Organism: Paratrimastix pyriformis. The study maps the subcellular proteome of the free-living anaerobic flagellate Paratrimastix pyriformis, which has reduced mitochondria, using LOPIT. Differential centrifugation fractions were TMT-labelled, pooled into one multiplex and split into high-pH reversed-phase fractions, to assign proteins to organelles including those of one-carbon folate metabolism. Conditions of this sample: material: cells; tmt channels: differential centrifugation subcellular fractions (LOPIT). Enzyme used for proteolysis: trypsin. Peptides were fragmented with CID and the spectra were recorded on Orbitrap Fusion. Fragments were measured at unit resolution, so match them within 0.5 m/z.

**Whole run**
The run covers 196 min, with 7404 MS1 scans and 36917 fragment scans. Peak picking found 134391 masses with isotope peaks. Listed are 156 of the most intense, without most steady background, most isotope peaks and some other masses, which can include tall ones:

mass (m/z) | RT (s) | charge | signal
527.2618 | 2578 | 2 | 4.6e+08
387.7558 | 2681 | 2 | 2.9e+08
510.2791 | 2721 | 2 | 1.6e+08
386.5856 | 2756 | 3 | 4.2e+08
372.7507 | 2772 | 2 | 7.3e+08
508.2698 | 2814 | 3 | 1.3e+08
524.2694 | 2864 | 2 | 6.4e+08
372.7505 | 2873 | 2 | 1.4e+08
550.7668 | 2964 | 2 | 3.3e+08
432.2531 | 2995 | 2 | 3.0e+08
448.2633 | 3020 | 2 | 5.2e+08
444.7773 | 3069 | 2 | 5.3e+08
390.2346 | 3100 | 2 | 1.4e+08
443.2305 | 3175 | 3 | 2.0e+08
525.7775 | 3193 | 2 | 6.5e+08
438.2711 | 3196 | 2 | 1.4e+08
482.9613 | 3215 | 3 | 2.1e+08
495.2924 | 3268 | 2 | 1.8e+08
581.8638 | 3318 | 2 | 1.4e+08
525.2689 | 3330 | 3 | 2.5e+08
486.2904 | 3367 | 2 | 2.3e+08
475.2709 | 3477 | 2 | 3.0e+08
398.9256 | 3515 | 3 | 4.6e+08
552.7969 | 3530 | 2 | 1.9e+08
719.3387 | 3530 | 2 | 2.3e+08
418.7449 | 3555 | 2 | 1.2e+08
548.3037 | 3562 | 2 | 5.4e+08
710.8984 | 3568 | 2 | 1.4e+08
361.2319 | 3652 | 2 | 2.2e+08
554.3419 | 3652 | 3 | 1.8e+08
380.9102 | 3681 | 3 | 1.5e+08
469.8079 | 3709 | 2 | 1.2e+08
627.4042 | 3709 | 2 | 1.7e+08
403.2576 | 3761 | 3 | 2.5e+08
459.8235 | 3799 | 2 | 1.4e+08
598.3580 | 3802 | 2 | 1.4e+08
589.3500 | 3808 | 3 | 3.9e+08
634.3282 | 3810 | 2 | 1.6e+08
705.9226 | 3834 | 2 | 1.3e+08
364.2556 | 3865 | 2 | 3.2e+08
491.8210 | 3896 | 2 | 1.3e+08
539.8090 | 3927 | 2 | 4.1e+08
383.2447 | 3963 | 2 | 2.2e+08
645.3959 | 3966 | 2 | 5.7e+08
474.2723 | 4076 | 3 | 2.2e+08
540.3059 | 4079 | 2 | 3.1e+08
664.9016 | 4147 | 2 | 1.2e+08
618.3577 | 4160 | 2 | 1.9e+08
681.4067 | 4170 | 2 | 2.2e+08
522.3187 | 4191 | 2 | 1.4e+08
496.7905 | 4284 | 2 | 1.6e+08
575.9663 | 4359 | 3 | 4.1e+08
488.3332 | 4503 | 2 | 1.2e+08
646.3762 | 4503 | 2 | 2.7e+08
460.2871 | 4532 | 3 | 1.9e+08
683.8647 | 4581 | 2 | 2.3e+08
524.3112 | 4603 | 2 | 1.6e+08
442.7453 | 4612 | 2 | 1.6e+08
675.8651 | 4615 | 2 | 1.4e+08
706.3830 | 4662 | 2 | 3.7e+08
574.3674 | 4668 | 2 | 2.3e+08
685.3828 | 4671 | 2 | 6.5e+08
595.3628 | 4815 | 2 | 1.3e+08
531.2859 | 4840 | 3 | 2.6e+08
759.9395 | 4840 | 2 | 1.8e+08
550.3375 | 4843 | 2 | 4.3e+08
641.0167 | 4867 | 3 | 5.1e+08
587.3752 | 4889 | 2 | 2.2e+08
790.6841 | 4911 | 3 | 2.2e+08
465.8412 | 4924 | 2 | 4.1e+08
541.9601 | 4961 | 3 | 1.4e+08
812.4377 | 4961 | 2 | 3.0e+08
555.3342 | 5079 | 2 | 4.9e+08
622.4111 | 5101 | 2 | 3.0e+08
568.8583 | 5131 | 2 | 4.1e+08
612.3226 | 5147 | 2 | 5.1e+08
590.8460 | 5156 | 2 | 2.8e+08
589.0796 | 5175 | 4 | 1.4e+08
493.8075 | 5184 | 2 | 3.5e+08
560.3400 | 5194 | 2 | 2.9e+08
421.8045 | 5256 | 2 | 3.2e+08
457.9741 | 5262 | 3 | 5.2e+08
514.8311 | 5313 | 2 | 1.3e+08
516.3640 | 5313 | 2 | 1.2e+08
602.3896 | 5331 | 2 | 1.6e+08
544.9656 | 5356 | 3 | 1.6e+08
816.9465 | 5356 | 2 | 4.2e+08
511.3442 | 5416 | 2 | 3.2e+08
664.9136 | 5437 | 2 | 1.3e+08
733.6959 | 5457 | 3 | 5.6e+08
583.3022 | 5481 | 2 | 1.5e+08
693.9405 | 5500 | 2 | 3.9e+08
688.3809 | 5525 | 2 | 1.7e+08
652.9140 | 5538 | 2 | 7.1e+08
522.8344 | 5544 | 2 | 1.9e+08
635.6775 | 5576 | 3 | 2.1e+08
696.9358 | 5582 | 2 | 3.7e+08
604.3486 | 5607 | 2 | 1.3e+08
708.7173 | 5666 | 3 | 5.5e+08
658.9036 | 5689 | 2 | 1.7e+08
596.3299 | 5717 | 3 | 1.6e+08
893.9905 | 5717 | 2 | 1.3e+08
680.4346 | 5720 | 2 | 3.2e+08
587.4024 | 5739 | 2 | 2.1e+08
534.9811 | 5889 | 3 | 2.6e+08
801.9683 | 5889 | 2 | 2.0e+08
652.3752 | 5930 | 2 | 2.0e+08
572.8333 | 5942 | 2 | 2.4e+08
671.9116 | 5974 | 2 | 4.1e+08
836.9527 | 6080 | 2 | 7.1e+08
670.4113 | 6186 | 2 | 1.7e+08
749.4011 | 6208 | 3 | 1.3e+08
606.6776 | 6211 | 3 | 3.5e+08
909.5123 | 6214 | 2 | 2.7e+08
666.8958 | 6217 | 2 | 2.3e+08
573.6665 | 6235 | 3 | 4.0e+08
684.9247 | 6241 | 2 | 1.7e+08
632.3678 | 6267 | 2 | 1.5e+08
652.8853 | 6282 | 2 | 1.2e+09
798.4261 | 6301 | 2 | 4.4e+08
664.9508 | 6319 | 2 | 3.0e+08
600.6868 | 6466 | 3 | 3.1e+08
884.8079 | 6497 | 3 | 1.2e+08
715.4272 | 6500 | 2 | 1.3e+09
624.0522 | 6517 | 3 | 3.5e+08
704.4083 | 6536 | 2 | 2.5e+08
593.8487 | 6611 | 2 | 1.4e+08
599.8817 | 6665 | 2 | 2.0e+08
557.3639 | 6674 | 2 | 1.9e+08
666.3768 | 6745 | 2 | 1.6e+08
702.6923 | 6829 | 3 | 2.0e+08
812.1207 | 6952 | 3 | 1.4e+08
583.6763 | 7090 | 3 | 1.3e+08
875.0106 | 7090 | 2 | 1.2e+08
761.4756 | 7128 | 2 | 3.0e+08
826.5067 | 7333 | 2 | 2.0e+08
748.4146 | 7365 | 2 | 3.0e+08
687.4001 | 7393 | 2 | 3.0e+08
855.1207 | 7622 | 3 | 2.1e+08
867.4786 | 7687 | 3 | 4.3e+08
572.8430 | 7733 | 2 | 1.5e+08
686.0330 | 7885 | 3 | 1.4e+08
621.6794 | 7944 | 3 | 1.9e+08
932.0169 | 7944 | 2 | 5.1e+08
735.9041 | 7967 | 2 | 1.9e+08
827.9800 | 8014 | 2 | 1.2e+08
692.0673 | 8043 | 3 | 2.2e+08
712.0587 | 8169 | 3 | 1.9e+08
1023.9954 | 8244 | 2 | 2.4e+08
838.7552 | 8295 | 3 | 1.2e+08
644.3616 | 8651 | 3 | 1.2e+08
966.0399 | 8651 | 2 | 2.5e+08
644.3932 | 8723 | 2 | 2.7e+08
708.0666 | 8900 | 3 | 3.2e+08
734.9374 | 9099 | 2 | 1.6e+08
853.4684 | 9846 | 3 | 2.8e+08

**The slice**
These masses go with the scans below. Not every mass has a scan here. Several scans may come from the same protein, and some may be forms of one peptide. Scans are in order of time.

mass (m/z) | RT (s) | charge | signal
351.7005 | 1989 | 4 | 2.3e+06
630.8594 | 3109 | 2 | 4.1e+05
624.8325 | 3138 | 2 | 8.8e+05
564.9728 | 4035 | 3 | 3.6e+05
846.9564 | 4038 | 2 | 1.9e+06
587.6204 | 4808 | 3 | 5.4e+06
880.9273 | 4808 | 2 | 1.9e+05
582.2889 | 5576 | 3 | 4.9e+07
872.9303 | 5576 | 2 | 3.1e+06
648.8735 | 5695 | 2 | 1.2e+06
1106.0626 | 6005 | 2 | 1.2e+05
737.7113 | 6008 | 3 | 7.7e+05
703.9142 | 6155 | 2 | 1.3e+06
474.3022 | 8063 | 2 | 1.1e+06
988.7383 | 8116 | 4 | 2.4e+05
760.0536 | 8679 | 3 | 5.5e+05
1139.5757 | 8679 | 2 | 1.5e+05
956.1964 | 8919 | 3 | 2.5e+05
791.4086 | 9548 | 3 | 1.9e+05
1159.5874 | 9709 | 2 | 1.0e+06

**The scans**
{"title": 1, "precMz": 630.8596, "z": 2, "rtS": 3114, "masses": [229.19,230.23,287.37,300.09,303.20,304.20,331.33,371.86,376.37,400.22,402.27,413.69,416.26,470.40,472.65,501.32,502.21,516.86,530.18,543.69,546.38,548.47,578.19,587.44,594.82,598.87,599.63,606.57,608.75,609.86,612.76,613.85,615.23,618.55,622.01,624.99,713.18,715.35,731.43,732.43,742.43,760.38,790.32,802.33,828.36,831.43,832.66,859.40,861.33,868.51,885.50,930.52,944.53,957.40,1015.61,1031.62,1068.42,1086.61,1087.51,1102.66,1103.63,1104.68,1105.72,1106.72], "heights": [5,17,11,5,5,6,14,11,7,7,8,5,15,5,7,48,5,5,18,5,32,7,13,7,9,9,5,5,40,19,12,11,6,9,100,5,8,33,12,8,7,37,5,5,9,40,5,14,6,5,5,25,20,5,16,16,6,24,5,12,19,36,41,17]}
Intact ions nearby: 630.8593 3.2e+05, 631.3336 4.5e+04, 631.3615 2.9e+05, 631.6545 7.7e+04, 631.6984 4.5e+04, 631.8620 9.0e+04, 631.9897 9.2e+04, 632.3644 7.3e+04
Assignment: (+229.16)-TAQTEALAAR (0.99)
Protein: 5'-3' exoribonuclease 1 (PAPYR_3247, A0ABQ8UN46)
Fragment assignments: {"622.01": "prec-H2O++", "501.32": "y5+", "831.43": "b6+", "760.38": "b5+", "930.52": "y9+", "1086.61": "b9+", "944.53": "b7+", "530.18": "b3+", "1015.61": "b8+", "859.40": "y8+", "331.33": "b1+", "731.43": "y7+", "402.27": "b2+", "742.43": "b5-H2O+", "303.20": "a1+", "300.09": "y3-NH3+", "1087.51": "b9+ isotope", "229.19": "y2-NH3+", "502.21": "y5+ isotope"}

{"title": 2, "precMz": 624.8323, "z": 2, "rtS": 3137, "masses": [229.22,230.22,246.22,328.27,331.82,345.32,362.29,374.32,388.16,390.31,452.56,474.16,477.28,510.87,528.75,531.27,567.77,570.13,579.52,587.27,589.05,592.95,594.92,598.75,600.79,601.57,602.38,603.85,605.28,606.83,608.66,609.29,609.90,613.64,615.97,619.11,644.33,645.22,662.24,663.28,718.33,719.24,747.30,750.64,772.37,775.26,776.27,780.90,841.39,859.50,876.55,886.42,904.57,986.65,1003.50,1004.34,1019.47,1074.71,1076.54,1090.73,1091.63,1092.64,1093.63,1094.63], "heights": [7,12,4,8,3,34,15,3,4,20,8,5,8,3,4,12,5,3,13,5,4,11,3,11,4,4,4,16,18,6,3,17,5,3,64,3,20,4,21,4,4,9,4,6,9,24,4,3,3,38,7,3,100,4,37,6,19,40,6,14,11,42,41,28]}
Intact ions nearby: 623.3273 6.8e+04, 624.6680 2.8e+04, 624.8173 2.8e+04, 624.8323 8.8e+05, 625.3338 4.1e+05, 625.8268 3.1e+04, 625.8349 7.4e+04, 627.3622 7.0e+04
Assignment: (+229.16)-C(+57.02)SQGLEVAR (0.99)
Protein: Uncharacterized protein (PAPYR_5637, A0ABQ8UMV8)
Fragment assignments: {"904.57": "b6+", "615.97": "prec-H2O++", "1074.71": "b8+", "859.50": "y8+", "1003.50": "b7+", "345.32": "y3+", "775.26": "b5+", "662.24": "b4+", "390.31": "b1+", "644.33": "y6+ or b4-H2O+", "605.28": "b3+", "362.29": "a1+", "772.37": "y7+", "328.27": "y3-NH3+", "477.28": "b2+", "1004.34": "b7+ isotope", "474.16": "y4+", "246.22": "y2+", "663.28": "b4+ isotope", "776.27": "b5+ isotope", "841.39": "y8-H2O+", "886.42": "b6-H2O+"}

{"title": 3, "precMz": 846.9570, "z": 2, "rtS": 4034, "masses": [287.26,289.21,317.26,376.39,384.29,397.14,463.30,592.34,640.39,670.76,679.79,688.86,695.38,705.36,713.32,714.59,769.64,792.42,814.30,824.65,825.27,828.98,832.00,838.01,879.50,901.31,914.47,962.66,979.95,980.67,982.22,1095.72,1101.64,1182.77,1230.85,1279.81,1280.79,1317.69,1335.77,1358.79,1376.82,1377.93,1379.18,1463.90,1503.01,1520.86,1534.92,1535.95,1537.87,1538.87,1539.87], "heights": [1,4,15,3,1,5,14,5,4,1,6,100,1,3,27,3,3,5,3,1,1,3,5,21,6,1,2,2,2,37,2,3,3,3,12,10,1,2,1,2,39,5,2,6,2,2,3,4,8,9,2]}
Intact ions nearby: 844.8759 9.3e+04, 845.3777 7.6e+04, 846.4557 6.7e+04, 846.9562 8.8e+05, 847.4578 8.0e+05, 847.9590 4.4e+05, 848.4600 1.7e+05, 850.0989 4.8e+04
Assignment: (+229.16)-SPPSDTSSLESK(+229.16) (0.99)
Protein: Uncharacterized protein (PAPYR_5637, A0ABQ8UMV8)
Fragment assignments: {"688.86": "y11++", "1376.82": "y11+", "980.67": "y7+", "713.32": "b5+", "838.01": "prec-H2O++", "317.26": "b1+", "463.30": "y2+", "1230.85": "b10+", "1279.81": "y10+", "879.50": "y6+", "592.34": "y3+", "792.42": "y5+", "1377.93": "y11+ isotope", "640.39": "y10++", "289.21": "a1+", "376.39": "y1+", "1182.77": "y9+", "1095.72": "y8+", "705.36": "y4+", "814.30": "b6+", "1101.64": "b9+", "1358.79": "y11-H2O+", "1317.69": "b11+", "962.66": "y7-H2O+", "1280.79": "y10+ isotope"}

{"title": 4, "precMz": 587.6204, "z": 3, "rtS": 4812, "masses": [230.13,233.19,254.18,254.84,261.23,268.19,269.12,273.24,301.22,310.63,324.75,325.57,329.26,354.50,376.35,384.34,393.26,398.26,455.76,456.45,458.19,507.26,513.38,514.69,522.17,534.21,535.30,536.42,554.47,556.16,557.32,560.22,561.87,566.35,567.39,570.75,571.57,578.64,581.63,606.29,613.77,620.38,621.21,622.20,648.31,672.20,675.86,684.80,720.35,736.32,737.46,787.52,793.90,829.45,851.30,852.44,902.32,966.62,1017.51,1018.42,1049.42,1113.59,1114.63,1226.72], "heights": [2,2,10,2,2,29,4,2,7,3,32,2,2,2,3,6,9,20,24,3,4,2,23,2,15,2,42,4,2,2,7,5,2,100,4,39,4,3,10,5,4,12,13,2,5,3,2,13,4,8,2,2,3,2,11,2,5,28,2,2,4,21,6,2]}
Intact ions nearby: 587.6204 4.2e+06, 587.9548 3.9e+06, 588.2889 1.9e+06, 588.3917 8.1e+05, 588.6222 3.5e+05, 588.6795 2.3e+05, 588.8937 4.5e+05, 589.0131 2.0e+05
Assignment: (+229.16)-APHLFDDDVEAM(+15.99)R (0.99)
Protein: dihydropyrimidine dehydrogenase (NADP(+)) (PAPYR_7651, A0ABQ8UI72)
Fragment assignments: {"535.30": "b3+", "570.75": "b8++", "324.75": "b4++", "268.19": "b3++", "966.62": "y8+", "455.76": "b6++", "513.38": "b7++", "1113.59": "y9+", "398.26": "b2+", "522.17": "y4+", "684.80": "b10++", "621.21": "y5+", "620.38": "b9++ or a4+", "851.30": "y7+", "581.63": "prec-H2O+++", "393.26": "y3+", "736.32": "y6+", "557.32": "y9++", "301.22": "b1+", "1114.63": "y9+ isotope", "648.31": "b4+", "613.77": "y10++", "536.42": "b3+ isotope", "720.35": "b11++", "793.90": "b12++", "507.26": "a3+", "1226.72": "y10+", "622.20": "y5+ isotope", "852.44": "y7+ isotope", "737.46": "y6+ isotope"}

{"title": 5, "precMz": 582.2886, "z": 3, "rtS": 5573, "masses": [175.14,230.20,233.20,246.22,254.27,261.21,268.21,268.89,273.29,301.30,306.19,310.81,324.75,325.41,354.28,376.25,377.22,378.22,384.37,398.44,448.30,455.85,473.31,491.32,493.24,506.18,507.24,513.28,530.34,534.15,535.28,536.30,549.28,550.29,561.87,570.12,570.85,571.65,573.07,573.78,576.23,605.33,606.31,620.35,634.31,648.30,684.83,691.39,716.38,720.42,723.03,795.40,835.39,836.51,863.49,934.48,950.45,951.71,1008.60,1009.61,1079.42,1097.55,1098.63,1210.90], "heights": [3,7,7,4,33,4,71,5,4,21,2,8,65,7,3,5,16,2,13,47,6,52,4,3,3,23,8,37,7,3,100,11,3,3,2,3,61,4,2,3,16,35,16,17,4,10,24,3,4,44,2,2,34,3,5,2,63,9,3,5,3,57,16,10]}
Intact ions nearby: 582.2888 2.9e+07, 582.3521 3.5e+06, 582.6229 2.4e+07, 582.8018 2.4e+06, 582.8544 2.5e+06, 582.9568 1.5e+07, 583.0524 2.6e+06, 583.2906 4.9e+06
Against scan 4, this peptide measures about 16.00 Da lighter. Recurring here: scan 4's b3+, b3++, b4+, b4++, b6++, b7++, b8++ and b10++. Moved by the same mass: scan 4's y3+ to 377.22, y4+ to 506.18, y5+ to 605.33, y7+ to 835.39, y8+ to 950.45.
Assignment: (+229.16)-APHLFDDDVEAMR (0.99)
Protein: dihydropyrimidine dehydrogenase (NADP(+)) (PAPYR_7651, A0ABQ8UI72)
Fragment assignments: {"535.28": "b3+", "268.21": "b3++", "324.75": "b4++", "950.45": "y8+", "570.85": "b8++", "1097.55": "y9+", "455.85": "b6++", "398.44": "b2+ or b5++", "720.42": "y6+ or b11++", "513.28": "b7++", "605.33": "y5+", "835.39": "y7+", "684.83": "b10++", "506.18": "y4+", "301.30": "b1+", "620.35": "b9++ or a4+", "606.31": "y5+ isotope", "377.22": "y3+", "576.23": "prec-H2O+++", "1098.63": "y9+ isotope", "536.30": "b3+ isotope", "648.30": "b4+", "507.24": "y4+ isotope", "273.29": "a1+", "836.51": "y7+ isotope", "175.14": "y1+", "549.28": "y9++", "378.22": "y3+ isotope", "306.19": "y2+", "795.40": "b5+", "723.03": "y12++"}

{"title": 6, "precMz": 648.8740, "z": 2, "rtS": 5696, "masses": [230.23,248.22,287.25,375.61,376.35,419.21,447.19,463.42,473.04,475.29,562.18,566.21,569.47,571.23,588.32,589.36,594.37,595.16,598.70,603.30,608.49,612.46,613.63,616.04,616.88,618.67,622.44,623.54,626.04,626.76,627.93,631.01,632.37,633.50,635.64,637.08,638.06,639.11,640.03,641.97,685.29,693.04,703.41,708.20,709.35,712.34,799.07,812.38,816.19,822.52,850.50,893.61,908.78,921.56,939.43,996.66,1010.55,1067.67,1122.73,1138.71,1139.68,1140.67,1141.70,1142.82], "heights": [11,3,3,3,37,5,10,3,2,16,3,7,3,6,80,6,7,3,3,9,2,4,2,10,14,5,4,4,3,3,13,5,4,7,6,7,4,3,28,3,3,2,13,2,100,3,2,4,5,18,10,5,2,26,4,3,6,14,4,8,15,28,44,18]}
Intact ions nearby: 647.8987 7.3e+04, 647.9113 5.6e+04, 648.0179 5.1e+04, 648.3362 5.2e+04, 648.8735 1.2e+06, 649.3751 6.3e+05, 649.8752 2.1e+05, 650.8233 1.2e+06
Assignment: (+229.16)-GC(+57.02)FDLVK(+229.16) (0.99)
Protein: dihydropyrimidine dehydrogenase (NADP(+)) (PAPYR_7651, A0ABQ8UI72)
Fragment assignments: {"709.35": "b4+", "588.32": "y3+", "376.35": "y1+", "640.03": "prec-H2O++", "921.56": "b6+", "822.52": "b5+", "475.29": "y2+", "703.41": "y4+", "447.19": "b2+", "850.50": "y5+", "594.37": "b3+", "566.21": "a3+", "589.36": "y3+ isotope", "1010.55": "y6+", "419.21": "a2+", "287.25": "b1+"}

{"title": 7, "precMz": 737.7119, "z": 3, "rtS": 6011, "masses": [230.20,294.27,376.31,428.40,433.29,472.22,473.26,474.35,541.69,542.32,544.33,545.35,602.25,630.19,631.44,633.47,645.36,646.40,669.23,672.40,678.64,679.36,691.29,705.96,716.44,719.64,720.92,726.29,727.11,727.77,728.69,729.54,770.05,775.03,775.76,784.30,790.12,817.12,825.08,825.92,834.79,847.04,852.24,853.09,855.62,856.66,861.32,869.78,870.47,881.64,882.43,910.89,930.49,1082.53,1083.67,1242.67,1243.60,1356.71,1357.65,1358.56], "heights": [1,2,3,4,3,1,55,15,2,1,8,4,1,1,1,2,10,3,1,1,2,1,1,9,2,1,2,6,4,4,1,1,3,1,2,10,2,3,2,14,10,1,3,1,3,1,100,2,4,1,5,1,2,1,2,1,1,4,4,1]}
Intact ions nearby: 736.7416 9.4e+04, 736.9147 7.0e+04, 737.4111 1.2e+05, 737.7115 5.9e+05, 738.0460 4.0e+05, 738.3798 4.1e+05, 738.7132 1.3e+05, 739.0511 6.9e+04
Assignment: (+229.16)-GLTEC(+57.02)YEC(+57.02)NPITAPK(+229.16) (0.99)
Protein: SUMO-activating enzyme subunit uba-2 (PAPYR_766, A0ABQ8UUE8)
Fragment assignments: {"861.32": "b13-H2O++", "473.26": "y2+", "474.35": "y2+ isotope", "645.36": "y4+", "834.79": "b12++", "784.30": "b11++", "544.33": "y3+", "1356.71": "b9+", "428.40": "y6++", "545.35": "y3+ isotope", "376.31": "y1+", "646.40": "y4+ isotope", "855.62": "y6+", "869.78": "b13++", "856.66": "y6+ isotope"}

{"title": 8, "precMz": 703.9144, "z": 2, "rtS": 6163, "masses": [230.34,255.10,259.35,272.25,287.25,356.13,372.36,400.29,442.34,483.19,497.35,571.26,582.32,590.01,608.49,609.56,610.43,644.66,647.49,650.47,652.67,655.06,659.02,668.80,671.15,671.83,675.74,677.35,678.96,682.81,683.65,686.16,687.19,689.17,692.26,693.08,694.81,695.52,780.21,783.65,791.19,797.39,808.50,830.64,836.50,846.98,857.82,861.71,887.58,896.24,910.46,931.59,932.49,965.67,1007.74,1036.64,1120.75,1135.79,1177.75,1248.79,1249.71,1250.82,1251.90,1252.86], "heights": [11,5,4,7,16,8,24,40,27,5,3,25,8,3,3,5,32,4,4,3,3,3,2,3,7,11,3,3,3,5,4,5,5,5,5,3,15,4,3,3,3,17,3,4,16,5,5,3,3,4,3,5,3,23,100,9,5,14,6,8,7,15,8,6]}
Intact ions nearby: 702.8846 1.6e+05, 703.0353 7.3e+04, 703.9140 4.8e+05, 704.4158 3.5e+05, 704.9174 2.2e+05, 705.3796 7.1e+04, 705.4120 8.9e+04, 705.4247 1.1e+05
Assignment: (+229.16)-GLPLPEEAVPR (0.99)
Protein: SUMO-activating enzyme subunit uba-2 (PAPYR_766, A0ABQ8UUE8)
Fragment assignments: {"1007.74": "y9+", "400.29": "b2+", "610.43": "b4+", "442.34": "y4+", "571.26": "y5+", "372.36": "a2+", "965.67": "b7+", "797.39": "y7+", "287.25": "b1+", "836.50": "b6+", "694.81": "prec-H2O++", "1135.79": "b9+", "1036.64": "b8+", "272.25": "y2+", "255.10": "y2-NH3+", "1120.75": "y10+", "259.35": "a1+", "497.35": "b3+", "910.46": "y8+"}

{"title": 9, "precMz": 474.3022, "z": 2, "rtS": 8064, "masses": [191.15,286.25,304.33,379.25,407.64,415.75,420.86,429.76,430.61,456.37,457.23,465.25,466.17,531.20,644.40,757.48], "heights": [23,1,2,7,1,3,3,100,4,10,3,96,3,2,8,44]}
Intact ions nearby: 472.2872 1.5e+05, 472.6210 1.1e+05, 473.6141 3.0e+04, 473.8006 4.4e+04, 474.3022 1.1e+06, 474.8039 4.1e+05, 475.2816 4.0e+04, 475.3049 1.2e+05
Assignment: (+229.16)-ITSLLTA (0.70); alternatively (+229.16)-LTSILTA (0.05); alternatively anything else (0.25)
These differ only by I and L, which have the same mass.
Protein: Uncharacterized protein (PAPYR_5637, A0ABQ8UMV8), if the peptide is right
Fragment assignments (top candidate): {"465.25": "prec-H2O++", "757.48": "b5+", "191.15": "y2+", "644.40": "b4+", "304.33": "y3+", "286.25": "y3-H2O+"}

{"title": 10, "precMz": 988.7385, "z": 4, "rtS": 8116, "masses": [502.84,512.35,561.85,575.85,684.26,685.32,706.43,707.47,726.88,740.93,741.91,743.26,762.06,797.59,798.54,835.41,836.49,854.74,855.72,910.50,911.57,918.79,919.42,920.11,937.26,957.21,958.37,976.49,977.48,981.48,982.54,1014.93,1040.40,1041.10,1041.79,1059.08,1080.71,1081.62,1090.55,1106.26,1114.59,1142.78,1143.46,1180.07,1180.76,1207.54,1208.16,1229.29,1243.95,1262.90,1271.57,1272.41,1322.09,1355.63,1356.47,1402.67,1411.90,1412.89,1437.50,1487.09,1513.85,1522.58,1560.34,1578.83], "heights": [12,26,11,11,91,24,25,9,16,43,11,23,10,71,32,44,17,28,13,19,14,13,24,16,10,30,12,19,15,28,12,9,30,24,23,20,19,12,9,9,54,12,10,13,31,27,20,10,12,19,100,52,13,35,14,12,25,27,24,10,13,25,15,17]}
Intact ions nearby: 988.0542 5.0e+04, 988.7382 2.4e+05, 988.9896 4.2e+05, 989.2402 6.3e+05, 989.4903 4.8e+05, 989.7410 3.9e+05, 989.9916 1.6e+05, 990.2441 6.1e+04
Assignment: (+229.16)-QGGPHEPAFC(+57.02)GLLNEDQFGEQPAYVALLGDVHTR (0.99)
Protein: Uncharacterized protein (PAPYR_5637, A0ABQ8UMV8)
Fragment assignments: {"1271.57": "b21++", "684.26": "y6+", "797.59": "y7+", "835.41": "b6+", "740.93": "b12++", "1355.63": "b23++", "798.54": "y7+ isotope", "981.48": "y9+", "1207.54": "b20++", "1412.89": "y13+ isotope", "512.35": "y4+", "1411.90": "y13+", "685.32": "y6+ isotope", "1080.71": "y10+", "976.49": "b16++", "910.50": "y8+", "836.49": "b6+ isotope", "911.57": "y8+ isotope", "1322.09": "y24++", "1180.07": "y21++ or y32+++", "1081.62": "y10+ isotope", "982.54": "y9+ isotope", "1243.95": "y11+", "1142.78": "b19++", "575.85": "b9++", "937.26": "y17++"}

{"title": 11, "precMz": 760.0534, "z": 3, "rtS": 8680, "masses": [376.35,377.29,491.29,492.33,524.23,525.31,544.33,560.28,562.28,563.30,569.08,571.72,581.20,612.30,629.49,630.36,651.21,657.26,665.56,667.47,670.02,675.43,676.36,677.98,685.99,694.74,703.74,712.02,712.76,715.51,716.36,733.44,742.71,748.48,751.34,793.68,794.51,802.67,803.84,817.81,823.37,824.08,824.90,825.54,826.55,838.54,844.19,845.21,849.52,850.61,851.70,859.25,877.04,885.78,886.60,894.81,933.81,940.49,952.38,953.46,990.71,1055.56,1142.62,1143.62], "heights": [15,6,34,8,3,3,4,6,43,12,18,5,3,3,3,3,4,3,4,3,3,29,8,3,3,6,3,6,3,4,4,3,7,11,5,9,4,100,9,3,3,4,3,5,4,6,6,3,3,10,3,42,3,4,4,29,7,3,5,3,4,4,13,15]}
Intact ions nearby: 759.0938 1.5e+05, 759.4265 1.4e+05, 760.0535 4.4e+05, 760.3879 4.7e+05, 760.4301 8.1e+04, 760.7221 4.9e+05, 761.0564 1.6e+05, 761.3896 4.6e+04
Assignment: (+229.16)-FFGPFDDSPSNYLADK(+229.16) (0.99)
Protein: SUMO-activating enzyme subunit uba-2 (PAPYR_766, A0ABQ8UUE8)
Fragment assignments: {"802.67": "b12++", "562.28": "y3+", "859.25": "b13++", "491.29": "y2+", "894.81": "b14++", "675.43": "y4+", "569.08": "y8++", "376.35": "y1+", "1142.62": "b8+", "563.30": "y3+ isotope", "793.68": "b12-H2O++", "492.33": "y2+ isotope", "676.36": "y4+ isotope", "838.54": "y5+", "825.54": "b5+", "1055.56": "b7+", "544.33": "y3-H2O+", "849.52": "y13++", "940.49": "b6+", "670.02": "y10++"}

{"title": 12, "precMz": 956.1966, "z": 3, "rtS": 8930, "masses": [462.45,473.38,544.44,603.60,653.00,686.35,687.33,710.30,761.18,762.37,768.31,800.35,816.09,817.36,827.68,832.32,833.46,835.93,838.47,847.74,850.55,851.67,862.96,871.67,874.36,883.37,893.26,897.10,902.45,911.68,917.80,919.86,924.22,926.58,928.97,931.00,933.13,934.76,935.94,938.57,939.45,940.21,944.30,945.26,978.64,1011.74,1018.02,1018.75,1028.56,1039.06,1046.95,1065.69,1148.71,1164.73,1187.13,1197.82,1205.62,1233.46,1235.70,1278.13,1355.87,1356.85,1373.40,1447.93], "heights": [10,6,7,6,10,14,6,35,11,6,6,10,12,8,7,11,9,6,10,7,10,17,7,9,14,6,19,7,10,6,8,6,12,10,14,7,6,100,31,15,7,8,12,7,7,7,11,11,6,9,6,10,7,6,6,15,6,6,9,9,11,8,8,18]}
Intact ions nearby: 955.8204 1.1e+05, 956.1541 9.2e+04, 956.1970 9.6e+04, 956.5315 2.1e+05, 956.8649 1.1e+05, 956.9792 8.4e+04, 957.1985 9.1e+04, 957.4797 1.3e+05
Assignment: (+229.16)-ATAPFDK(+229.16)DDVLAVSFVTAASNLR (0.99)
Protein: SUMO-activating enzyme subunit uba-2 (PAPYR_766, A0ABQ8UUE8)
Fragment assignments: {"710.30": "b9++", "1447.93": "y14+", "1197.82": "y20++", "1018.02": "y17++", "832.32": "b6+", "1065.69": "y10+", "653.00": "b8++", "1235.70": "y12+", "978.64": "y9+", "473.38": "b3+", "1164.73": "y11+"}

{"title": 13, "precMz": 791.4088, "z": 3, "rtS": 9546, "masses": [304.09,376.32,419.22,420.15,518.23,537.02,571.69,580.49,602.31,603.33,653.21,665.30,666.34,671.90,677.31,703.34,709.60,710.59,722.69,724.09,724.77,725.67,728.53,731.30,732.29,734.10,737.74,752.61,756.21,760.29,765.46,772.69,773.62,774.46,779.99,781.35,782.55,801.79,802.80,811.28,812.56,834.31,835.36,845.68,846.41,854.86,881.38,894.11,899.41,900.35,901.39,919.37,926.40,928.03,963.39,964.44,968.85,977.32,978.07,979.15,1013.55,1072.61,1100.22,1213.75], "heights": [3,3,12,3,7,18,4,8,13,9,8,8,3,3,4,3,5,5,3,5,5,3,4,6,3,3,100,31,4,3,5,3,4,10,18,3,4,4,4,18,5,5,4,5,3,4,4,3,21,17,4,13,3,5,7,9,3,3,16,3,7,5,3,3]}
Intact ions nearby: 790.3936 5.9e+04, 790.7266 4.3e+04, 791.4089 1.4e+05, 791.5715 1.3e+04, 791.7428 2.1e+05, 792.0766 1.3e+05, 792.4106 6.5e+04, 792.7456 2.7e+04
Assignment: (+229.16)-PLGGVASNFSSNLFSFVDER (0.99)
Protein: Uncharacterized protein (PAPYR_5637, A0ABQ8UMV8)
Fragment assignments: {"737.74": "b13++", "899.41": "y7+", "537.02": "b9++", "811.28": "b14++ or b7+", "919.37": "b16-H2O++ or b16-NH3++", "419.22": "y3+", "580.49": "b10++", "665.30": "y5+", "518.23": "y4+", "1072.61": "b9+", "928.03": "b16++", "881.38": "y7-H2O+", "666.34": "y5+ isotope", "420.15": "y3+ isotope", "304.09": "y2+", "781.35": "y13++"}

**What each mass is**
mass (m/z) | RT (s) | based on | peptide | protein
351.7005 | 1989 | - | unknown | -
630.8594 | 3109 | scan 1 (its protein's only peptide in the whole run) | (+229.16)-TAQTEALAAR | 5'-3' exoribonuclease 1 (A0ABQ8UN46) (rests on one peptide)
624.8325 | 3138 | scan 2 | (+229.16)-C(+57.02)SQGLEVAR | Uncharacterized protein (A0ABQ8UMV8)
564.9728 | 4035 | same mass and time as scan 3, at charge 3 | (+229.16)-SPPSDTSSLESK(+229.16) | Uncharacterized protein (A0ABQ8UMV8)
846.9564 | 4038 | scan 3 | (+229.16)-SPPSDTSSLESK(+229.16) | Uncharacterized protein (A0ABQ8UMV8)
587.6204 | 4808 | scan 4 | (+229.16)-APHLFDDDVEAM(+15.99)R | dihydropyrimidine dehydrogenase (NADP(+)) (A0ABQ8UI72)
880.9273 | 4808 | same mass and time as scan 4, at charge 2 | (+229.16)-APHLFDDDVEAM(+15.99)R | dihydropyrimidine dehydrogenase (NADP(+)) (A0ABQ8UI72)
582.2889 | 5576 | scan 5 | (+229.16)-APHLFDDDVEAMR | dihydropyrimidine dehydrogenase (NADP(+)) (A0ABQ8UI72)
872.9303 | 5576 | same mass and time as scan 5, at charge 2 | (+229.16)-APHLFDDDVEAMR | dihydropyrimidine dehydrogenase (NADP(+)) (A0ABQ8UI72)
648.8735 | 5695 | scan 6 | (+229.16)-GC(+57.02)FDLVK(+229.16) | dihydropyrimidine dehydrogenase (NADP(+)) (A0ABQ8UI72)
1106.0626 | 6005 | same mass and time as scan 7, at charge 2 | (+229.16)-GLTEC(+57.02)YEC(+57.02)NPITAPK(+229.16) | SUMO-activating enzyme subunit uba-2 (A0ABQ8UUE8)
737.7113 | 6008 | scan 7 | (+229.16)-GLTEC(+57.02)YEC(+57.02)NPITAPK(+229.16) | SUMO-activating enzyme subunit uba-2 (A0ABQ8UUE8)
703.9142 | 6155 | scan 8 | (+229.16)-GLPLPEEAVPR | SUMO-activating enzyme subunit uba-2 (A0ABQ8UUE8)
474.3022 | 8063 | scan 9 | (+229.16)-ITSLLTA (uncertain) | Uncharacterized protein (A0ABQ8UMV8), if the peptide is right
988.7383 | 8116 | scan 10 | (+229.16)-QGGPHEPAFC(+57.02)GLLNEDQFGEQPAYVALLGDVHTR | Uncharacterized protein (A0ABQ8UMV8)
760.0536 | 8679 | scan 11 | (+229.16)-FFGPFDDSPSNYLADK(+229.16) | SUMO-activating enzyme subunit uba-2 (A0ABQ8UUE8)
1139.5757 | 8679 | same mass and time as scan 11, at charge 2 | (+229.16)-FFGPFDDSPSNYLADK(+229.16) | SUMO-activating enzyme subunit uba-2 (A0ABQ8UUE8)
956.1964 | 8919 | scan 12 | (+229.16)-ATAPFDK(+229.16)DDVLAVSFVTAASNLR | SUMO-activating enzyme subunit uba-2 (A0ABQ8UUE8)
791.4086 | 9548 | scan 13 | (+229.16)-PLGGVASNFSSNLFSFVDER | Uncharacterized protein (A0ABQ8UMV8)
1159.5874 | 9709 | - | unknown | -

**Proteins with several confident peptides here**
- Scans 2, 3, 10 and 13: 4 peptides of Uncharacterized protein (PAPYR_5637, A0ABQ8UMV8). These scans cover residues 54-73, 162-173, 960-968 and 1309-1342 of its 1349 residues. Scan 9 may belong here too.
- Scans 4, 5 and 6: 2 peptides of dihydropyrimidine dehydrogenase (NADP(+)) (PAPYR_7651, A0ABQ8UI72). These scans cover residues 8-20 and 57-63 of its 1017 residues.
- Scans 7, 8, 11 and 12: 4 peptides of SUMO-activating enzyme subunit uba-2 (PAPYR_766, A0ABQ8UUE8). These scans cover residues 623-637, 665-680, 763-773 and 815-837 of its 1113 residues.